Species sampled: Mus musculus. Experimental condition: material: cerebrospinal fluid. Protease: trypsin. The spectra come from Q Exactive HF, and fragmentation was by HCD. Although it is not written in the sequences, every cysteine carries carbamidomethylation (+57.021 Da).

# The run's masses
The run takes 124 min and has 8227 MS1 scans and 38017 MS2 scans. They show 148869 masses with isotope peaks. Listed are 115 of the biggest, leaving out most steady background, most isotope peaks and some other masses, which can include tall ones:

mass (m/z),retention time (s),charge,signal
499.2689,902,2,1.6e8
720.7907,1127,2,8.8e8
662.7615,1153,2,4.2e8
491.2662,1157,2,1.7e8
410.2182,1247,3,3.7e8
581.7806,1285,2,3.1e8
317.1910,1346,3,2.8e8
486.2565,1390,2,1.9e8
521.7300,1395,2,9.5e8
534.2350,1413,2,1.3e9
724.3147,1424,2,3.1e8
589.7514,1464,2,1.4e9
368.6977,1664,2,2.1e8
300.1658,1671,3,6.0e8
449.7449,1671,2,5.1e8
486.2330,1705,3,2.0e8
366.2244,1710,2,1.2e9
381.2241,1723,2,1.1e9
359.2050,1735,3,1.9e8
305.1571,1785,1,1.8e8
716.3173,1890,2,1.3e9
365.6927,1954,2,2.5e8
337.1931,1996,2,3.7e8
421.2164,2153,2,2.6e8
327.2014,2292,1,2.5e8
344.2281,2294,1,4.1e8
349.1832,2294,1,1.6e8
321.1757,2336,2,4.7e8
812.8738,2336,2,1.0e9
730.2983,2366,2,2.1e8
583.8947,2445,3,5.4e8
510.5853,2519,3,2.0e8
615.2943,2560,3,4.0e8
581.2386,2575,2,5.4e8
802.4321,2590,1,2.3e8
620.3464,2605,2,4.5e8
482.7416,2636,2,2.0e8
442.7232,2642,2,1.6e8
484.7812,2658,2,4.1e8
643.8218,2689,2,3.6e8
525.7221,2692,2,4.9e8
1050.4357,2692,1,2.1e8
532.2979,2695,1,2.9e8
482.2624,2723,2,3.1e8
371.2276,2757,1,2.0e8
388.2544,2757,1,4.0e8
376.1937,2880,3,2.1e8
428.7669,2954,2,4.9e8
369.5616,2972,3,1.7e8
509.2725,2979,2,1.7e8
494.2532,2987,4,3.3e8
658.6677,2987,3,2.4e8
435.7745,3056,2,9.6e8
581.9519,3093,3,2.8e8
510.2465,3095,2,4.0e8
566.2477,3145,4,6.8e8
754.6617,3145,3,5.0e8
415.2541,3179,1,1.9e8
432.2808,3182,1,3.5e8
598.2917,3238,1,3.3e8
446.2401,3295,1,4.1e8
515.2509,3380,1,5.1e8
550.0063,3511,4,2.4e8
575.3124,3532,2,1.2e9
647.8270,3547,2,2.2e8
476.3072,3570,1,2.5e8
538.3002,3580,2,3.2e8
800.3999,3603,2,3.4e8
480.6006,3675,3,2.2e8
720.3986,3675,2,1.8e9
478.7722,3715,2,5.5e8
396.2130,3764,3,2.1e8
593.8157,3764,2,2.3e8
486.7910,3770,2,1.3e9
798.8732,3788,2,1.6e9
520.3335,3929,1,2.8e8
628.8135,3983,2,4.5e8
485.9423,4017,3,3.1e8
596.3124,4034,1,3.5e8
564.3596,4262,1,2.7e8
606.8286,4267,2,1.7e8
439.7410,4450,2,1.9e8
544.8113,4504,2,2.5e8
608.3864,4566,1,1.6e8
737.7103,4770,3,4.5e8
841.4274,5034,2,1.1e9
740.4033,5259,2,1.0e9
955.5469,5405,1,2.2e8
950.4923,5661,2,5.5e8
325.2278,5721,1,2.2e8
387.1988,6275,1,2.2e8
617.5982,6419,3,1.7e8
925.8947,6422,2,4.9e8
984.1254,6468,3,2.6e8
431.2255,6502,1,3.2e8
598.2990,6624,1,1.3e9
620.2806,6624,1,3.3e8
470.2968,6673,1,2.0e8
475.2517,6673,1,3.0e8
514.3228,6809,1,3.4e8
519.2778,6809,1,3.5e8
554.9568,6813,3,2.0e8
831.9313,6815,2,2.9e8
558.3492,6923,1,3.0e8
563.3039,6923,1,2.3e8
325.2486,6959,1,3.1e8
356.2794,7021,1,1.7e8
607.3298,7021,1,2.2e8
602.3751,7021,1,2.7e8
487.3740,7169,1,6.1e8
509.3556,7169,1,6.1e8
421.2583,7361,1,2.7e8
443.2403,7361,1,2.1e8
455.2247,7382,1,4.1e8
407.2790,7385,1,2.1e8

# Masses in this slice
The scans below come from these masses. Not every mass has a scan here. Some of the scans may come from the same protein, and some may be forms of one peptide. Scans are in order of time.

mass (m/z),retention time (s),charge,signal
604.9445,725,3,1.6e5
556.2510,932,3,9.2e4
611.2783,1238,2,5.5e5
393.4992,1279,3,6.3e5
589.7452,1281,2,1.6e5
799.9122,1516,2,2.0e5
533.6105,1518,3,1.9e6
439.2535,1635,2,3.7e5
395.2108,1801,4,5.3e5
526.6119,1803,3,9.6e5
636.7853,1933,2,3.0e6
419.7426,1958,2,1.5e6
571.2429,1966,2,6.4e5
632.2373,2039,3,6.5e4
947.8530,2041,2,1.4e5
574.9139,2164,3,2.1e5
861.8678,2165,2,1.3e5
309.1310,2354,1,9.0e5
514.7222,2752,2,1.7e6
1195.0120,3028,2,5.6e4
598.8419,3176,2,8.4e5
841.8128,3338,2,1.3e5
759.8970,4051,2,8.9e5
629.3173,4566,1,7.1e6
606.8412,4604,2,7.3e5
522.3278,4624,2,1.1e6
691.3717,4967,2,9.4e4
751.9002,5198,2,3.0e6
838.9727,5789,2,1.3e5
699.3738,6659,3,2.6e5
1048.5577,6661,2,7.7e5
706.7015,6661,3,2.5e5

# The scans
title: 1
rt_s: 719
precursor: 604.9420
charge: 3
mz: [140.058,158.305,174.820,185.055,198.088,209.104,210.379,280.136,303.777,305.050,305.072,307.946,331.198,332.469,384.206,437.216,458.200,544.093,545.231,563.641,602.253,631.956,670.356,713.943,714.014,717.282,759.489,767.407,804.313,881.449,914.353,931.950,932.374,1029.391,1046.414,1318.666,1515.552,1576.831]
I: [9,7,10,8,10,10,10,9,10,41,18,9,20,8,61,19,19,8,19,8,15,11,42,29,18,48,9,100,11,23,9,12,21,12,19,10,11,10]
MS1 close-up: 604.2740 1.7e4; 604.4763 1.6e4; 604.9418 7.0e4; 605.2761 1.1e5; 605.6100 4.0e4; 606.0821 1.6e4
Best hit: RDADSGDSQNPPNQPSK
Match probability: 0.99
From: Trans-Golgi network integral membrane protein 1 (Tgoln1, Q62313) (or a close relative)
Interpreted peaks:
331.198 → y3
384.206 → y7^2+
437.216 → internal QNPP
458.200 → b4
545.231 → b5
602.253 → b6
670.356 → y6
717.282 → b7
767.407 → y7
804.313 → b8
881.449 → y8
914.353 → b9-H2O
932.374 → b9
1029.391 → b10-NH3
1046.414 → b10

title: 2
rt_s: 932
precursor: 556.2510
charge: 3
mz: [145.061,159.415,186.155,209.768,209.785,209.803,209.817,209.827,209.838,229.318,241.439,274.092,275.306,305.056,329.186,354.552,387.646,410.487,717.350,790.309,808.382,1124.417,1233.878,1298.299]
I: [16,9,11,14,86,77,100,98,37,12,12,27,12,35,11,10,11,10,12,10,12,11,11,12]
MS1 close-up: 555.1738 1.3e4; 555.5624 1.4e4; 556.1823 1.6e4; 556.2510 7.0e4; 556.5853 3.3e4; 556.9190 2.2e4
Best hit: none found

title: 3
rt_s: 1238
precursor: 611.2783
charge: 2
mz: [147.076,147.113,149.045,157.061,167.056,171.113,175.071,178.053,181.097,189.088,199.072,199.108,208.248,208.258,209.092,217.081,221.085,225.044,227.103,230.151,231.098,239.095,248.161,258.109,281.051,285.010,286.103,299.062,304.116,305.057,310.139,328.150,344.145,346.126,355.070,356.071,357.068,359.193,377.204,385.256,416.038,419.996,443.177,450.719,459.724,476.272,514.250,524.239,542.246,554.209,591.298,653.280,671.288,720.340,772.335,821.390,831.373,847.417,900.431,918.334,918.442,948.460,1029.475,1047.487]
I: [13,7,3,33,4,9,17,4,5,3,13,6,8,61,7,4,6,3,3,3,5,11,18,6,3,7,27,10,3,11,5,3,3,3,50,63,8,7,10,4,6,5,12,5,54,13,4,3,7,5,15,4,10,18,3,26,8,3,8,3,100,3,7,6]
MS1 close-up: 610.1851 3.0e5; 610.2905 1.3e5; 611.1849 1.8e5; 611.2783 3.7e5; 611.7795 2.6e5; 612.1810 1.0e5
Best hit: SSEPTEDVETK
Match probability: 0.99
From: Trans-Golgi network integral membrane protein 1 (Tgoln1, Q62313) (or a close relative)
Interpreted peaks:
147.076 → a2
147.113 → y1
157.061 → b2-H2O
171.113 → internal PT-CO
175.071 → b2
181.097 → internal PT-H2O
189.088 → internal SE-CO
199.072 → internal SE-H2O
199.108 → internal PT
209.092 → internal EP-H2O
217.081 → internal SE
227.103 → internal EP
230.151 → y2-H2O
231.098 → internal TE
248.161 → y2
286.103 → b3-H2O
304.116 → b3
310.139 → internal EPT-H2O
328.150 → internal EPT
344.145 → internal EDV
346.126 → internal TED
359.193 → y3-H2O
377.204 → y3
443.177 → internal PTED
450.719 → y8-H2O^2+
459.724 → y8^2+
476.272 → y4
542.246 → internal PTEDV
591.298 → y5
671.288 → internal PTEDVE
720.340 → y6
821.390 → y7
900.431 → y8-H2O
918.442 → y8
1029.475 → y9-H2O
1047.487 → y9

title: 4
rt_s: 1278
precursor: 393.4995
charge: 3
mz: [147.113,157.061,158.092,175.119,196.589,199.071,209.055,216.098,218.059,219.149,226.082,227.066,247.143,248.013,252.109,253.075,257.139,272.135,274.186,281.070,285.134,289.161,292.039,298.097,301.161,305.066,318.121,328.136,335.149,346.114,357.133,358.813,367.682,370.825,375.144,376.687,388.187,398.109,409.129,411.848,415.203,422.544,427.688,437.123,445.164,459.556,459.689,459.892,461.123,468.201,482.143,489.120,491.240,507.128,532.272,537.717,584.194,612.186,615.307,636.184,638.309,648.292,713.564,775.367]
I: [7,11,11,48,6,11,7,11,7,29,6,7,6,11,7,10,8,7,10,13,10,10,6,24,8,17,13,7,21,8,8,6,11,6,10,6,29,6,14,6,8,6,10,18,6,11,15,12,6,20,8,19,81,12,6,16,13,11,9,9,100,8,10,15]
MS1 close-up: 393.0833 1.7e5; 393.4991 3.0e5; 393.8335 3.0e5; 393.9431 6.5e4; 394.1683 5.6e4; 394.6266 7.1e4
Best hit: NECHFVGCR
Match probability: 0.99
From: Ly6/PLAUR domain-containing protein 6B (Lypd6b, Q9D7F2)
Interpreted peaks:
158.092 → y1-NH3
175.119 → y1
196.589 → y3^2+
216.098 → a2
218.059 → internal GC
219.149 → internal FV-CO
226.082 → b2-H2O
227.066 → b2-NH3
247.143 → internal FV
257.139 → internal HF-CO
285.134 → internal HF
298.097 → internal CH
318.121 → y2-NH3
335.149 → y2
375.144 → y3-NH3
388.187 → y6^2+
445.164 → internal CHF
459.689 → y7-NH3^2+
468.201 → y7^2+
491.240 → y4
638.309 → y5
775.367 → y6

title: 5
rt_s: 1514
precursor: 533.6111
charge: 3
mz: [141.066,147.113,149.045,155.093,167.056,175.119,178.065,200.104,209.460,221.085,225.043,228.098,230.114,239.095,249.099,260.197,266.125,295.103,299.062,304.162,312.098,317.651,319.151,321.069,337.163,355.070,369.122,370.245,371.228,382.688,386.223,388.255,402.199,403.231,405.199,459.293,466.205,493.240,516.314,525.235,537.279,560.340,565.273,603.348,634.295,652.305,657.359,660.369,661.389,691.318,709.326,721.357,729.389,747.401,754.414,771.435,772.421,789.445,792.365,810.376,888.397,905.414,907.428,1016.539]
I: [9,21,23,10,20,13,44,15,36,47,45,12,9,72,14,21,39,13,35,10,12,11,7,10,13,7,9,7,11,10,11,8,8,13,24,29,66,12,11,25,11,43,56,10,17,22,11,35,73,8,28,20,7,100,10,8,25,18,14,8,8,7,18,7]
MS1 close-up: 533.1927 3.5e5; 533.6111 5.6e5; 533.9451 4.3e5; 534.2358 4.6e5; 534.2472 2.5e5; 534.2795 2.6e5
Best hit: HQAEVSGTQTTAQLK
Match probability: 0.99
From: Neuronal cell adhesion molecule (Nrcam, Q810U4)
Interpreted peaks:
147.113 → y1
200.104 → internal QA
230.114 → internal TQ
249.099 → b2-NH3
260.197 → y2
266.125 → b2
317.651 → b6-H2O^2+
319.151 → b3-H2O
337.163 → b3
370.245 → y3-H2O
371.228 → y3-NH3
386.223 → y7-H2O^2+
388.255 → y3
402.199 → internal QTTA
459.293 → y4
466.205 → b4
537.279 → a5
560.340 → y5
565.273 → b5
634.295 → b6-H2O
652.305 → b6
661.389 → y6
691.318 → b7-H2O
709.326 → b7
771.435 → y7-H2O
772.421 → y7-NH3
789.445 → y7
792.365 → b8-H2O
810.376 → b8
1016.539 → y10-H2O
Probably co-isolated: CCSGSLVER, 2+, precursor 534.24. Ions: y1 175.119, y2 304.162, b2 321.069, y3 403.231, y4 516.314, y5 603.348, y6 660.369, y7 747.401, y8 907.428

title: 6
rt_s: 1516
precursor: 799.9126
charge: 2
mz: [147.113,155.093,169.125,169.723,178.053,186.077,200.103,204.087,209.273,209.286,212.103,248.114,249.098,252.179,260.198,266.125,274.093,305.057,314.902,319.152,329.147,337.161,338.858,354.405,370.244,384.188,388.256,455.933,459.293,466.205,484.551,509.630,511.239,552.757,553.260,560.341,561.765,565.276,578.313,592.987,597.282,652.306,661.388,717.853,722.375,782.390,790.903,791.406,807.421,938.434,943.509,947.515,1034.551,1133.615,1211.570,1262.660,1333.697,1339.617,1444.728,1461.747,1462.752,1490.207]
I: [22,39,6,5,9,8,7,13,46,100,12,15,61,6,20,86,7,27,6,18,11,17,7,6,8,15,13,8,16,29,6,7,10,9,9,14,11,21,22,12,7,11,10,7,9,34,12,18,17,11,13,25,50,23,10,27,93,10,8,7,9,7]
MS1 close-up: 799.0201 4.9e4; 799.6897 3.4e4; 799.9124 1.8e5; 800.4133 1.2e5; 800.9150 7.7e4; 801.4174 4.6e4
The same neutral mass as scan 5, in a different charge state and at about the same time. Shared peaks include that scan's b5, b6, y1, y2, y3, y4, y5 and y6.
Best hit: HQAEVSGTQTTAQLK
Match probability: 0.99
From: Neuronal cell adhesion molecule (Nrcam, Q810U4)
Interpreted peaks:
147.113 → y1
200.103 → internal QA
248.114 → b2-H2O
249.098 → b2-NH3
260.198 → y2
266.125 → b2
319.152 → b3-H2O
329.147 → internal QAE
337.161 → b3
370.244 → y3-H2O
388.256 → y3
459.293 → y4
466.205 → b4
511.239 → b10-H2O^2+
560.341 → y5
561.765 → b11-H2O^2+
565.276 → b5
597.282 → b12-H2O^2+
652.306 → b6
661.388 → y6
717.853 → b14-H2O^2+
722.375 → y14-H2O^2+
790.903 → precursor-H2O^2+
791.406 → precursor-H2O^2+ M+1
938.434 → b9
947.515 → y9
1034.551 → y10
1133.615 → y11
1211.570 → b12
1262.660 → y12
1333.697 → y13
1339.617 → b13
1444.728 → y14-NH3
1461.747 → y14
1462.752 → y14 M+1

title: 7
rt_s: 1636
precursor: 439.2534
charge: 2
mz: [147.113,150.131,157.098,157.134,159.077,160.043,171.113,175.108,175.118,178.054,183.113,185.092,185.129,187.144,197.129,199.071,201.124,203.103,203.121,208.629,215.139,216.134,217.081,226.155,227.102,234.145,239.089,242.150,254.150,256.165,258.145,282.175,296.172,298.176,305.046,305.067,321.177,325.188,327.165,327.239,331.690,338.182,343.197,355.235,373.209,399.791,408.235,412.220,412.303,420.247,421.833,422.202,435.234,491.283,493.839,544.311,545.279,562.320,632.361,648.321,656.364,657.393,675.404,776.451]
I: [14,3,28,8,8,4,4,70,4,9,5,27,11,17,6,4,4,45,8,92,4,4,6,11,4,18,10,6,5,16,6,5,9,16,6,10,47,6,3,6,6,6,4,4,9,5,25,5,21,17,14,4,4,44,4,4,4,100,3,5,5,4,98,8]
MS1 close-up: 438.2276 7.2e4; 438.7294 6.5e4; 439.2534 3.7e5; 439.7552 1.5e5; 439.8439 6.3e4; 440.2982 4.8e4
Best hit: TTLAAVSSK
Match probability: 0.99
From: Trans-Golgi network integral membrane protein 1 (Tgoln1, Q62313) (or a close relative)
Interpreted peaks:
147.113 → y1
157.134 → internal LA-CO
171.113 → internal AV
175.108 → a2
185.092 → b2-H2O
185.129 → internal LA
187.144 → internal TL-CO
197.129 → internal TL-H2O
203.103 → b2
215.139 → internal TL
216.134 → y2-H2O
234.145 → y2
242.150 → internal AAV
256.165 → internal LAA
258.145 → internal AVS
298.176 → b3-H2O
321.177 → y3
355.235 → internal LAAV
420.247 → y4
491.283 → y5
544.311 → y6-H2O
562.320 → y6
657.393 → y7-H2O
675.404 → y7
776.451 → y8

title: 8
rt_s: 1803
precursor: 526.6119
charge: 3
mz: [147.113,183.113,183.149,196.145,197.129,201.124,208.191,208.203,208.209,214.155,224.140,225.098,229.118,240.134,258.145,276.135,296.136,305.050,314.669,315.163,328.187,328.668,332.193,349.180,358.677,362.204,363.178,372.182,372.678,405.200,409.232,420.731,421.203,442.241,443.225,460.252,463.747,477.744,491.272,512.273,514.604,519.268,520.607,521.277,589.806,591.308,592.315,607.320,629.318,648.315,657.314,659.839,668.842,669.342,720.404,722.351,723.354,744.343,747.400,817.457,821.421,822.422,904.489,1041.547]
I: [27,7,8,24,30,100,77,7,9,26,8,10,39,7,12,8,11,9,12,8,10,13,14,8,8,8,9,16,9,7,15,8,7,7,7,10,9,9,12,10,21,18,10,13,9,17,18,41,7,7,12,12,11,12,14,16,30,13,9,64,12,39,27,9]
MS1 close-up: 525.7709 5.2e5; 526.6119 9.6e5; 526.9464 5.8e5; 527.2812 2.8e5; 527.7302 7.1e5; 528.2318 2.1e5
Best hit: QITGHHSPLFQGQK
Match probability: 0.99
From: Chitinase-3-like protein 1 (Chi3l1, Q61362)
Interpreted peaks:
147.113 → y1
214.155 → a2
224.140 → b2-H2O
225.098 → internal HS
258.145 → y2-NH3
276.135 → internal FQ
296.136 → internal TGH
315.163 → y3-NH3
328.668 → b6-H2O^2+
332.193 → y3
372.182 → b7-H2O^2+
372.678 → b7-NH3^2+
409.232 → y7^2+
421.203 → b8-NH3^2+
442.241 → y4-H2O
443.225 → y4-NH3
460.252 → y4
477.744 → b9-NH3^2+
512.273 → y9-H2O^2+
519.268 → b5-H2O
520.607 → precursor-H2O^3+
521.277 → y9^2+
589.806 → y10^2+
607.320 → y5
657.314 → b6-NH3
659.839 → y12-H2O^2+
668.842 → y12^2+
669.342 → y12^2+ M+1
720.404 → y6
744.343 → b7-NH3
817.457 → y7
904.489 → y8
1041.547 → y9

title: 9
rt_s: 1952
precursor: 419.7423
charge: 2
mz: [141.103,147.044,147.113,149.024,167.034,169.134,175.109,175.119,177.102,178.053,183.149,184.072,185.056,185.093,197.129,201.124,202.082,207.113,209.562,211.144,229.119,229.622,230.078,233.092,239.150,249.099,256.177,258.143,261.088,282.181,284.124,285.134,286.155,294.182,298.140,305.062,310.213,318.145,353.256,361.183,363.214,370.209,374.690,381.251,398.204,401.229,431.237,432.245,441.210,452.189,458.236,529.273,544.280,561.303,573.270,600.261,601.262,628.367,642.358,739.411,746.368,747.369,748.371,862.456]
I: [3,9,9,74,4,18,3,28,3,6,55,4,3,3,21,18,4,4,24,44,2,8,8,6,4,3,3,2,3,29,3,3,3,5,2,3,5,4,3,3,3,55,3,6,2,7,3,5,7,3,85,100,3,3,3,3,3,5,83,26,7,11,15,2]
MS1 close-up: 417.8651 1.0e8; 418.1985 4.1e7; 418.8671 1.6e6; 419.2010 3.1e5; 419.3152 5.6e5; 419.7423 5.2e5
Best hit: VPLAPADR
Match probability: 0.99
From: Cyclic GMP-AMP phosphodiesterase SMPDL3A (Smpdl3a, P70158)
Interpreted peaks:
169.134 → a2
175.119 → y1
183.149 → internal PL-CO
197.129 → b2
211.144 → internal PL
229.622 → y4^2+
282.181 → internal PLA
284.124 → internal PAD
310.213 → b3
353.256 → a4
361.183 → y3
370.209 → y7^2+
381.251 → b4
441.210 → y4-NH3
458.236 → y4
529.273 → y5
642.358 → y6
739.411 → y7

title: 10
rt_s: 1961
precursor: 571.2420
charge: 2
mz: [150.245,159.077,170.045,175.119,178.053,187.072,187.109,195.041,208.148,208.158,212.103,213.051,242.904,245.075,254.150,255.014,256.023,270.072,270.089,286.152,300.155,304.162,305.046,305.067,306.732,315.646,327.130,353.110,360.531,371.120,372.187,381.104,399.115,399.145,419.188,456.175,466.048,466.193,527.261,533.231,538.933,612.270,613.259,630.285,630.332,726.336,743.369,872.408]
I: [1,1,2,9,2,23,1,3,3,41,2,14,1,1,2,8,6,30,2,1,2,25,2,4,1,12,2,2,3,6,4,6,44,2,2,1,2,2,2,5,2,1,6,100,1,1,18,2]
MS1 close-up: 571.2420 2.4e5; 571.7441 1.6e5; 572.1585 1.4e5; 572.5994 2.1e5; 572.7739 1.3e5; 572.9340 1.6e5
Best hit: DN[-17.0265]GELPNDER
Match probability: 0.75
From: Neuronal cell adhesion molecule (Nrcam, Q810U4), if the peptide is right
Interpreted peaks:
159.077 → internal GE-CO
175.119 → y1
187.072 → internal GE
195.041 → b2-H2O
212.103 → internal PN
213.051 → b2
245.075 → internal DE
270.072 → b3
286.152 → y2-H2O
300.155 → internal GEL
304.162 → y2
315.646 → y5^2+
327.130 → internal PND
371.120 → a4
372.187 → y6^2+
381.104 → b4-H2O
399.115 → b4
419.188 → y3
456.175 → internal PNDE
533.231 → y4
612.270 → y5-H2O
613.259 → y5-NH3
630.285 → y5
726.336 → y6-NH3
743.369 → y6
872.408 → y7

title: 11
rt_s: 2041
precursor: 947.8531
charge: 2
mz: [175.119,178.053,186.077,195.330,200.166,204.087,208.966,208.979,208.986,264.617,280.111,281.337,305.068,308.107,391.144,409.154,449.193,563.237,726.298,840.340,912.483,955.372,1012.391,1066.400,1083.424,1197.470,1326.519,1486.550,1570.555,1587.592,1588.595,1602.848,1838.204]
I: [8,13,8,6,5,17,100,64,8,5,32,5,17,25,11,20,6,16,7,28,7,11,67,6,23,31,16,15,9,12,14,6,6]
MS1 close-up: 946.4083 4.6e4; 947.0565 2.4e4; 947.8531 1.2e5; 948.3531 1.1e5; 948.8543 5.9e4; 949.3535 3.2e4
Best hit: CFTCENAGDNYNCNR
Match probability: 0.99
From: Ly6/PLAUR domain-containing protein 6B (Lypd6b, Q9D7F2)
Interpreted peaks:
175.119 → y1
280.111 → a2
308.107 → b2
391.144 → b3-H2O
409.154 → b3
449.193 → y3
563.237 → y4
726.298 → y5
840.340 → y6
955.372 → y7
1012.391 → y8
1066.400 → y9-NH3
1083.424 → y9
1197.470 → y10
1326.519 → y11
1486.550 → y12
1570.555 → y13-NH3
1587.592 → y13
1588.595 → y13 M+1

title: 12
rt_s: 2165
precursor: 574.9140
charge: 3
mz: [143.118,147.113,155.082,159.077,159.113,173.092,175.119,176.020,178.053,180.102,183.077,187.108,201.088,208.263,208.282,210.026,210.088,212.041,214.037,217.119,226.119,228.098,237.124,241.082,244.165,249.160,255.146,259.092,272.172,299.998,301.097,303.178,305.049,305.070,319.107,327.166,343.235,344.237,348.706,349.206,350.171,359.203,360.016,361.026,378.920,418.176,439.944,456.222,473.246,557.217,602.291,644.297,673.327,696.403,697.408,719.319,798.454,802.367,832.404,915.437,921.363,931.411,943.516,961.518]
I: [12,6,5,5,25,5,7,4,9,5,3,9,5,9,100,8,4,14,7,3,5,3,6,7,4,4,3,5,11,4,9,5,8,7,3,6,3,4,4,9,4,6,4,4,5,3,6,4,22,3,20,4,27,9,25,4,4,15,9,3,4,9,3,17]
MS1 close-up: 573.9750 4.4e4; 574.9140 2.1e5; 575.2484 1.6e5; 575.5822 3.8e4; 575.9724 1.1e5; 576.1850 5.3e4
Best hit: GTCVSSAEEEAENSPR
Match probability: 0.99
From: Ephrin type-A receptor 7 (Epha7, Q61772)
Interpreted peaks:
159.077 → b2
175.119 → y1
237.124 → y4^2+
255.146 → y2-NH3
272.172 → y2
301.097 → b3-H2O
319.107 → b3
359.203 → y3
418.176 → b4
456.222 → y4-NH3
473.246 → y4
602.291 → y5
673.327 → y6
802.367 → y7
921.363 → b9
931.411 → y8

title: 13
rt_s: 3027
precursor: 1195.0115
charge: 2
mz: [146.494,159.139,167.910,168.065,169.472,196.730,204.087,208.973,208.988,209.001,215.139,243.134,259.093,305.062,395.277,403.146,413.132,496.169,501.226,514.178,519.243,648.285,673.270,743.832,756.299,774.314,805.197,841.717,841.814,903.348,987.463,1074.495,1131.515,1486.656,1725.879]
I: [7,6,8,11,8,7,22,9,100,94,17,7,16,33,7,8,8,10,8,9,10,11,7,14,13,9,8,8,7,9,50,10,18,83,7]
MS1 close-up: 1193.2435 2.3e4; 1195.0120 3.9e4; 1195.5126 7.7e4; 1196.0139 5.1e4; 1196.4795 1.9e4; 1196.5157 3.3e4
Best hit: EIEEGDTEPEEGSPLEEENEK
Match probability: 0.99
From: Trans-Golgi network integral membrane protein 1 (Tgoln1, Q62313) (or a close relative)
Interpreted peaks:
215.139 → a2
243.134 → b2
259.093 → internal EE
403.146 → internal EGDT
501.226 → b4
519.243 → y4
648.285 → y5
673.270 → b6
743.832 → y13^2+
756.299 → b7-H2O
774.314 → b7
903.348 → b8
987.463 → y8
1074.495 → y9
1131.515 → y10
1486.656 → y13

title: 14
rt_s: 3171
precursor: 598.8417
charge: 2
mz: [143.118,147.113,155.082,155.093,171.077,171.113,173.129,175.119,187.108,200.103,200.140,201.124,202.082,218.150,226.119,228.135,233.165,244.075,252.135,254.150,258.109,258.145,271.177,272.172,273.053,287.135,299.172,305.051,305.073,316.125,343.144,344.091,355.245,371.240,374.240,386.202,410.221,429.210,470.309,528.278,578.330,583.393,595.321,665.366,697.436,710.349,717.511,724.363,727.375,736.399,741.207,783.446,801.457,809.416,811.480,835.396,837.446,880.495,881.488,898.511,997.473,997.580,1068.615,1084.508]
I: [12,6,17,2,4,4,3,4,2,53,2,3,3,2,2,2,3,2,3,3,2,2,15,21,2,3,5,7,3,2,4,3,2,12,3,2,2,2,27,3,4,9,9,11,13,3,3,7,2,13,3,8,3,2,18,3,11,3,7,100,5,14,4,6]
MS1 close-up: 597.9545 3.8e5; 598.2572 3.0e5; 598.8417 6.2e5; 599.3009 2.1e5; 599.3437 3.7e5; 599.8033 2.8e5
Best hit: GAAVSNNIVVRP
Match probability: 0.99
From: Neuronal cell adhesion molecule (Nrcam, Q810U4)
Interpreted peaks:
143.118 → internal AV-CO
171.113 → internal AV
187.108 → internal VS
200.103 → b3
200.140 → internal NI-CO
202.082 → internal SN
228.135 → internal NI
258.145 → internal AVS
271.177 → a4
272.172 → y2
299.172 → b4
316.125 → internal SNN
355.245 → internal VVR
371.240 → y3
386.202 → b5
429.210 → internal SNNI
470.309 → y4
583.393 → y5
697.436 → y6
710.349 → b8-NH3
727.375 → b8
809.416 → b9-NH3
811.480 → y7
880.495 → y8-H2O
881.488 → y8-NH3
898.511 → y8
997.580 → y9
1068.615 → y10

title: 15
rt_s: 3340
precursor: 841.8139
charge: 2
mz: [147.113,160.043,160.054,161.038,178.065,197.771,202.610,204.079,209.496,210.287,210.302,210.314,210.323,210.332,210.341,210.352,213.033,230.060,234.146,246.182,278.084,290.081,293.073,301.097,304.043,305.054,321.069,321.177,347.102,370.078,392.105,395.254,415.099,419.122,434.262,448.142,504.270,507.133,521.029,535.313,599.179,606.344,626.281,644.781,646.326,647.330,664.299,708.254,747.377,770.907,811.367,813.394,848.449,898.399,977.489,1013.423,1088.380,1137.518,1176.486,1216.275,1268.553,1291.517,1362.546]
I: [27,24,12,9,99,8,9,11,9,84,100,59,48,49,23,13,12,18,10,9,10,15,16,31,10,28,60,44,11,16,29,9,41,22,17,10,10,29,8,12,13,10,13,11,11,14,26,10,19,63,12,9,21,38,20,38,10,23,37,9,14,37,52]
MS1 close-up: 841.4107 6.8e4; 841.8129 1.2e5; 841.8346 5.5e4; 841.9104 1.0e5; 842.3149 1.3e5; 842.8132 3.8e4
Best hit: CCADYDSFCEEVK
Match probability: 0.99
From: a variant or close relative of Proteoglycan 4 (Prg4, Q9JM99)
Interpreted peaks:
147.113 → y1
246.182 → y2
293.073 → a2
321.069 → b2
347.102 → internal CAD
392.105 → b3
419.122 → internal CEE
504.270 → y4
507.133 → b4
664.299 → y5
811.367 → y6
898.399 → y7
1013.423 → y8
1176.486 → y9
1291.517 → y10
1362.546 → y11

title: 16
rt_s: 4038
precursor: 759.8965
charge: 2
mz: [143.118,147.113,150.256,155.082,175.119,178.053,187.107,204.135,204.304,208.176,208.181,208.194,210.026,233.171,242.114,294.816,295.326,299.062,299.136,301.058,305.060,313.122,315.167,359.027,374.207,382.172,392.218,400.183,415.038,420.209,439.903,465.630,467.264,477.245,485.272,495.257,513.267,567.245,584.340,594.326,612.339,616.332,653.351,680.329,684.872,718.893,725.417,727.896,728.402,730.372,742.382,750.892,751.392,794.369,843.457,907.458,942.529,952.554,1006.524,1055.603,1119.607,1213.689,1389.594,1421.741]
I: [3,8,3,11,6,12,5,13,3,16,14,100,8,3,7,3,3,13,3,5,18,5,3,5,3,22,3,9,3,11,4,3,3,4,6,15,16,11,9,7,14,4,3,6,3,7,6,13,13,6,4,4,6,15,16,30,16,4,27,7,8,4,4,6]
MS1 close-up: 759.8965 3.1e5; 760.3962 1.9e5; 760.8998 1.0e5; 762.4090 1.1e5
Best hit: PGSGTLVINIM[+15.9949]SEGK
Match probability: 0.99
From: Neuronal cell adhesion molecule (Nrcam, Q810U4)
Interpreted peaks:
147.113 → y1
155.082 → b2
187.107 → y2-NH3
204.135 → y2
242.114 → b3
299.136 → b4
315.167 → y3-H2O
382.172 → b5-H2O
400.183 → b5
420.209 → y4
485.272 → a6
495.257 → b6-H2O
513.267 → b6
567.245 → y5
584.340 → a7
594.326 → b7-H2O
612.339 → b7
616.332 → y6-CH4SO
680.329 → y6
725.417 → b8
727.896 → precursor-CH4SO^2+
728.402 → precursor-CH4SO^2+ M+1
730.372 → y7-CH4SO
750.892 → precursor-H2O^2+
751.392 → precursor-H2O^2+ M+1
794.369 → y7
843.457 → y8-CH4SO
907.458 → y8
942.529 → y9-CH4SO
952.554 → b10
1006.524 → y9
1055.603 → y10-CH4SO
1119.607 → y10
1421.741 → y14

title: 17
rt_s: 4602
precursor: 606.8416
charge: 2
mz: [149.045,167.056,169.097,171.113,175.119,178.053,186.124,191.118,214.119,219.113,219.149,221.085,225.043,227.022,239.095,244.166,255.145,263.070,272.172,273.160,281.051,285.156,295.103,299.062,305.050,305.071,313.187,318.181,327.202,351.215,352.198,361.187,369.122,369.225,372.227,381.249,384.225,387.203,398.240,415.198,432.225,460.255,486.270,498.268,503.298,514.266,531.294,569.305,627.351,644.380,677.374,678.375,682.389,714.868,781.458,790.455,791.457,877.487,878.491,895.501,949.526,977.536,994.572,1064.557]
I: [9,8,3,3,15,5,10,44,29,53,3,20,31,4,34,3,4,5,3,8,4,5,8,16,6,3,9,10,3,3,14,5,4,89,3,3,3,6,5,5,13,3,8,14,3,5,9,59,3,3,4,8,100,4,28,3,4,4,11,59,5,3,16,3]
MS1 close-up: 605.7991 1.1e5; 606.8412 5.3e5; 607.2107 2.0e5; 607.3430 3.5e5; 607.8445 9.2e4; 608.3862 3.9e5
Best hit: AFVNVLAEPPR
Match probability: 0.99
From: Neuronal cell adhesion molecule (Nrcam, Q810U4)
Interpreted peaks:
175.119 → y1
186.124 → internal VN-CO
191.118 → a2
214.119 → internal VN
219.113 → b2
255.145 → y2-NH3
272.172 → y2
285.156 → y5^2+
313.187 → internal VNV
318.181 → b3
327.202 → internal NVL
351.215 → y3-H2O
352.198 → y3-NH3
361.187 → internal FVN
369.225 → y3
398.240 → internal NVLA
415.198 → b4-NH3
432.225 → b4
460.255 → internal FVNV
498.268 → y4
503.298 → a5
514.266 → b5-NH3
531.294 → b5
569.305 → y5
627.351 → b6-NH3
644.380 → b6
682.389 → y6
781.458 → y7
877.487 → y8-H2O
895.501 → y8
977.536 → y9-NH3
994.572 → y9

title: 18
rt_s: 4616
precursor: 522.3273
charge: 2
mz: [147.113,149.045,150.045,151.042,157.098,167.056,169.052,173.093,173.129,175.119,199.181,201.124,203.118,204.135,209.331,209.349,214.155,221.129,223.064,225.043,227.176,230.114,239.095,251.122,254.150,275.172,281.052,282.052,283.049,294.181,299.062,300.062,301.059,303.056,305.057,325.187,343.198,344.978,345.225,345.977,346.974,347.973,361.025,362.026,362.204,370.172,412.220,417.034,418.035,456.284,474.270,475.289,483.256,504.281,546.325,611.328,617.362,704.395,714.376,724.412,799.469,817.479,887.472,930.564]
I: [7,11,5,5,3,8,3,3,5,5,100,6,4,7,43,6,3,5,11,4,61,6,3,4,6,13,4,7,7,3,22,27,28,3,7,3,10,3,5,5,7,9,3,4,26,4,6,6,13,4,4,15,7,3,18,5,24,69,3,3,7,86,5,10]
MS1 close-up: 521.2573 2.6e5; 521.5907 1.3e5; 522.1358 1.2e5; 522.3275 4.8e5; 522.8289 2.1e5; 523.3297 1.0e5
Best hit: LLLSAALSAGK
Match probability: 0.99
From: Chitinase-3-like protein 1 (Chi3l1, Q61362)
Interpreted peaks:
147.113 → y1
173.129 → internal LS-CO
199.181 → a2
201.124 → internal LS
204.135 → y2
227.176 → b2
230.114 → internal SAA
275.172 → y3
343.198 → internal LSAA
362.204 → y4
475.289 → y5
546.325 → y6
617.362 → y7
704.395 → y8
799.469 → y9-H2O
817.479 → y9
930.564 → y10

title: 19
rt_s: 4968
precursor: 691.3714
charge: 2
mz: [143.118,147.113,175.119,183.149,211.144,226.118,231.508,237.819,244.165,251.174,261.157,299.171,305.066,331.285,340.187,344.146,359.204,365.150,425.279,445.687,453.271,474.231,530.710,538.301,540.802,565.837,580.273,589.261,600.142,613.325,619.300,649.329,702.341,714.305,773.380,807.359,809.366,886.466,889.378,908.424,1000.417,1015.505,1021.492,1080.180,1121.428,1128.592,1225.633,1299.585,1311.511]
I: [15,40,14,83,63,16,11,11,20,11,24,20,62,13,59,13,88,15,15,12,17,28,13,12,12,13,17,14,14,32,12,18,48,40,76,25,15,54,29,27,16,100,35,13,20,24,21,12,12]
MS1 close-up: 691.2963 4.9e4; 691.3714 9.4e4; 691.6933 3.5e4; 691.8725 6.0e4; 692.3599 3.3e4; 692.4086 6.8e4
Best hit: GVPIEIALDDPSR
Match probability: 0.99
From: Neuronal cell adhesion molecule (Nrcam, Q810U4)
Interpreted peaks:
175.119 → y1
340.187 → internal PIE
344.146 → internal LDD
359.204 → y3
453.271 → internal PIEI
474.231 → y4
589.261 → y5
613.325 → y11^2+
702.341 → y6
773.380 → y7
886.466 → y8
1015.505 → y9
1128.592 → y10
1225.633 → y11

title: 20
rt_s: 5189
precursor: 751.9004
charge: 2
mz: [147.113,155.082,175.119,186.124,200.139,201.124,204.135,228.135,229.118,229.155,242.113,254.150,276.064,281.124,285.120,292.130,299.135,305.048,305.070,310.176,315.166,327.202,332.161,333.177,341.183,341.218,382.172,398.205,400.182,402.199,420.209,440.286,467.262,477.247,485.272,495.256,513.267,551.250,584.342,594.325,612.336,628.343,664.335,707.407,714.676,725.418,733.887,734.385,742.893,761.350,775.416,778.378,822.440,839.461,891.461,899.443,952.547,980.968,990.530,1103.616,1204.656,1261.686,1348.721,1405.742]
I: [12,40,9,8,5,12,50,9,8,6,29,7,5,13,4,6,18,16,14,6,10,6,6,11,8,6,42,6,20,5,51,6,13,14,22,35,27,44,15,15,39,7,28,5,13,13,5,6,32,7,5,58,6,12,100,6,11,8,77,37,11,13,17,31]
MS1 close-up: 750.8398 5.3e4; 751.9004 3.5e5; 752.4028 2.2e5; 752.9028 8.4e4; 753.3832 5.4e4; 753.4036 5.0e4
Relative to scan 16, the neutral mass is about 15.99 Da lighter. The peaks in common include scan 16's b5, b6, b7, b8, b10, y1, y2 and y4. Shifted by that mass: that scan's y5 to 551.250, y6 to 664.335, y7 to 778.378, y8 to 891.461, y9 to 990.530.
Best hit: PGSGTLVINIMSEGK
Match probability: 0.99
From: Neuronal cell adhesion molecule (Nrcam, Q810U4)
Interpreted peaks:
147.113 → y1
155.082 → b2
186.124 → y2-H2O
200.139 → internal IN-CO
204.135 → y2
228.135 → internal IN
242.113 → b3
281.124 → b4-H2O
299.135 → b4
315.166 → y3-H2O
327.202 → internal VIN
333.177 → y3
341.218 → internal INI
382.172 → b5-H2O
400.182 → b5
402.199 → y4-H2O
420.209 → y4
440.286 → internal LVIN
485.272 → a6
495.256 → b6-H2O
513.267 → b6
551.250 → y5
584.342 → a7
594.325 → b7-H2O
612.336 → b7
664.335 → y6
707.407 → b8-H2O
725.418 → b8
742.893 → precursor-H2O^2+
761.350 → y7-NH3
778.378 → y7
822.440 → b9-NH3
839.461 → b9
891.461 → y8
952.547 → b10
990.530 → y9
1103.616 → y10
1204.656 → y11
1261.686 → y12
1348.721 → y13
1405.742 → y14

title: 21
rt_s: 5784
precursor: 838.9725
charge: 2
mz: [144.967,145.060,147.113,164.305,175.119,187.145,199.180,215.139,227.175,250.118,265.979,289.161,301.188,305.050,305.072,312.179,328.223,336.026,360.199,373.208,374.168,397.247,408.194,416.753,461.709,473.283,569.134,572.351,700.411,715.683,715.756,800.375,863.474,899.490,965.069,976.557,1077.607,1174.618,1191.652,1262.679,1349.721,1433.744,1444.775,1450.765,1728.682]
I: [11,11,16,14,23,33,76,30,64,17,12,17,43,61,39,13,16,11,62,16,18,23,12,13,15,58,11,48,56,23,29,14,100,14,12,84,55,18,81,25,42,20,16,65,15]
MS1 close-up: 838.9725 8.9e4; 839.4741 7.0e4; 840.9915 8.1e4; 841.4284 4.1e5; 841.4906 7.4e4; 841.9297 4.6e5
Best hit: ILTSANTLYQVIANR
Match probability: 0.99
From: Neuronal cell adhesion molecule (Nrcam, Q810U4)
Interpreted peaks:
175.119 → y1
187.145 → internal LT-CO
199.180 → a2
215.139 → internal LT
227.175 → b2
289.161 → y2
328.223 → b3
360.199 → y3
373.208 → internal LTSA
374.168 → internal TSAN
397.247 → b4-H2O
473.283 → y4
572.351 → y5
700.411 → y6
863.474 → y7
976.557 → y8
1077.607 → y9
1174.618 → y10-NH3
1191.652 → y10
1262.679 → y11
1349.721 → y12
1433.744 → y13-NH3
1450.765 → y13

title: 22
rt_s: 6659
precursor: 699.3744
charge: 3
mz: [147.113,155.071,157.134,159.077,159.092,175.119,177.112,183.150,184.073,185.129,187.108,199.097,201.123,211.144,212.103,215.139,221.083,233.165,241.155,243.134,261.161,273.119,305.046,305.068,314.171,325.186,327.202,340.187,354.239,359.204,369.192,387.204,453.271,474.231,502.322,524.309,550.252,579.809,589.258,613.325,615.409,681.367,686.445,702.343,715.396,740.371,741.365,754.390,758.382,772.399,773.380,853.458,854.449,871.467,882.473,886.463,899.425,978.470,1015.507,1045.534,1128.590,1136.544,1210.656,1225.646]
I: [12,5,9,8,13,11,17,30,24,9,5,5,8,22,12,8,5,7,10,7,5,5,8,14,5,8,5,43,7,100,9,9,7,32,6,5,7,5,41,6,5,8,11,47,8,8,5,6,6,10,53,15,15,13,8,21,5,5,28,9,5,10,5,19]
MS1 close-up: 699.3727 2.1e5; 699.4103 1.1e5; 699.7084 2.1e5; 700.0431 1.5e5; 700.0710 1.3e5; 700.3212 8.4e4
Relative to scan 19, this peptide measures about 714.37 Da heavier. Shared peaks include that scan's y5, y6, y7, y8, y9, y10, y11 and y11^2+.
Best hit: ISWLTNGVPIEIALDDPSR
Match probability: 0.99
From: Neuronal cell adhesion molecule (Nrcam, Q810U4)
Interpreted peaks:
157.134 → internal IA-CO
159.092 → Imm-W
175.119 → y1
183.150 → internal PI-CO
185.129 → internal IA
201.123 → b2
211.144 → internal PI
215.139 → internal LT
243.134 → internal IE
273.119 → internal TNG
314.171 → internal EIA
340.187 → internal PIE
359.204 → y3
369.192 → b3-H2O
387.204 → b3
453.271 → internal PIEI
474.231 → y4
524.309 → internal PIEIA
589.258 → y5
613.325 → y11^2+
702.343 → y6
754.390 → b7-H2O
772.399 → b7
773.380 → y7
853.458 → b8-H2O
854.449 → b8-NH3
871.467 → b8
886.463 → y8
1015.507 → y9
1128.590 → y10
1210.656 → b11
1225.646 → y11

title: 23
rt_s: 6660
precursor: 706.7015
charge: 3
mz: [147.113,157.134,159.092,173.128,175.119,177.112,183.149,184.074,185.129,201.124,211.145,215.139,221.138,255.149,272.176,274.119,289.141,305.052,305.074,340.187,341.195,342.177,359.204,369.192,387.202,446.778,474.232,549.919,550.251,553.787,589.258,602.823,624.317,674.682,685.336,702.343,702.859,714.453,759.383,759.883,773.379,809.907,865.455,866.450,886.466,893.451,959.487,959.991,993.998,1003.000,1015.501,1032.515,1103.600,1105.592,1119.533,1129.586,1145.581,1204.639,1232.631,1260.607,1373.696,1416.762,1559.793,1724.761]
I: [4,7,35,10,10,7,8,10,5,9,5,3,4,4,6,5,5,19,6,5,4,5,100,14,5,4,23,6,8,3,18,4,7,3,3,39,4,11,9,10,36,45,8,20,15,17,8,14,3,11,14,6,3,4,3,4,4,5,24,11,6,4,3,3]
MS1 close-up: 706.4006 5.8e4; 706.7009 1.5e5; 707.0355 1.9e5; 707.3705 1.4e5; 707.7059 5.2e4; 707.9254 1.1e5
Best hit: no peptide assigned

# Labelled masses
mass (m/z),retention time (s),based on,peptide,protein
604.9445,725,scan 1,RDADSGDSQNPPNQPSK,Tgoln1 (or a close relative)
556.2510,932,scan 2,unassigned,-
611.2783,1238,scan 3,SSEPTEDVETK,Tgoln1 (or a close relative)
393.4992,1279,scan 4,NECHFVGCR,Lypd6b
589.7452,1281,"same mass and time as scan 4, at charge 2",NECHFVGCR,Lypd6b
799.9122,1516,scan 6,HQAEVSGTQTTAQLK,Nrcam
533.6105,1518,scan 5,HQAEVSGTQTTAQLK,Nrcam
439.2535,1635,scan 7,TTLAAVSSK,Tgoln1 (or a close relative)
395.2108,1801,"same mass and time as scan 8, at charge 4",QITGHHSPLFQGQK,Chi3l1
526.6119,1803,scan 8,QITGHHSPLFQGQK,Chi3l1
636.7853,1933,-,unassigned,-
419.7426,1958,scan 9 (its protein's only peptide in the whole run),VPLAPADR,Smpdl3a (rests on one peptide)
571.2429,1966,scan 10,DN[-17.0265]GELPNDER (uncertain),"Nrcam, if the peptide is right"
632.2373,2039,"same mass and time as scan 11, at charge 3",CFTCENAGDNYNCNR,Lypd6b
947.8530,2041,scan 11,CFTCENAGDNYNCNR,Lypd6b
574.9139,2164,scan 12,GTCVSSAEEEAENSPR,Epha7
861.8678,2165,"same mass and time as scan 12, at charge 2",GTCVSSAEEEAENSPR,Epha7
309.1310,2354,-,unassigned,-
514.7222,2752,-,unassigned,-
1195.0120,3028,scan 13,EIEEGDTEPEEGSPLEEENEK,Tgoln1 (or a close relative)
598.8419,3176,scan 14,GAAVSNNIVVRP,Nrcam
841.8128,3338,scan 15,CCADYDSFCEEVK,a variant or close relative of Prg4
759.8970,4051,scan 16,PGSGTLVINIM[+15.9949]SEGK,Nrcam
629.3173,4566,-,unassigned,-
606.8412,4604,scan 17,AFVNVLAEPPR,Nrcam
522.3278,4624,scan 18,LLLSAALSAGK,Chi3l1
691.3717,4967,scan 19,GVPIEIALDDPSR,Nrcam
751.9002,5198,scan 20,PGSGTLVINIMSEGK,Nrcam
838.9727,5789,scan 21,ILTSANTLYQVIANR,Nrcam
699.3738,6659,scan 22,ISWLTNGVPIEIALDDPSR,Nrcam
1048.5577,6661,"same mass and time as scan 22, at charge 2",ISWLTNGVPIEIALDDPSR,Nrcam
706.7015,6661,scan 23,unassigned,-

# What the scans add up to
- Scans 1, 3, 7 and 13: 4 peptides of Trans-Golgi network integral membrane protein 1 (Tgoln1, Q62313). These scans cover residues 24-40, 73-81 and 230-261 of its 353 residues. Each could also come from a close relative.
- Scans 4 and 11: 2 peptides of Ly6/PLAUR domain-containing protein 6B (Lypd6b, Q9D7F2). These scans cover residues 48-62 and 99-107 of its 172 residues.
- Scans 5, 6, 14, 16, 17, 19, 20, 21 and 22: 7 peptides of Neuronal cell adhesion molecule (Nrcam, Q810U4). These scans cover residues 93-107, 124-135, 386-404, 439-464 and 690-704 of its 1256 residues. Scan 10 may belong here too.
- Scans 8 and 18: 2 peptides of Chitinase-3-like protein 1 (Chi3l1, Q61362). These scans cover residues 181-191 and 223-236 of its 389 residues.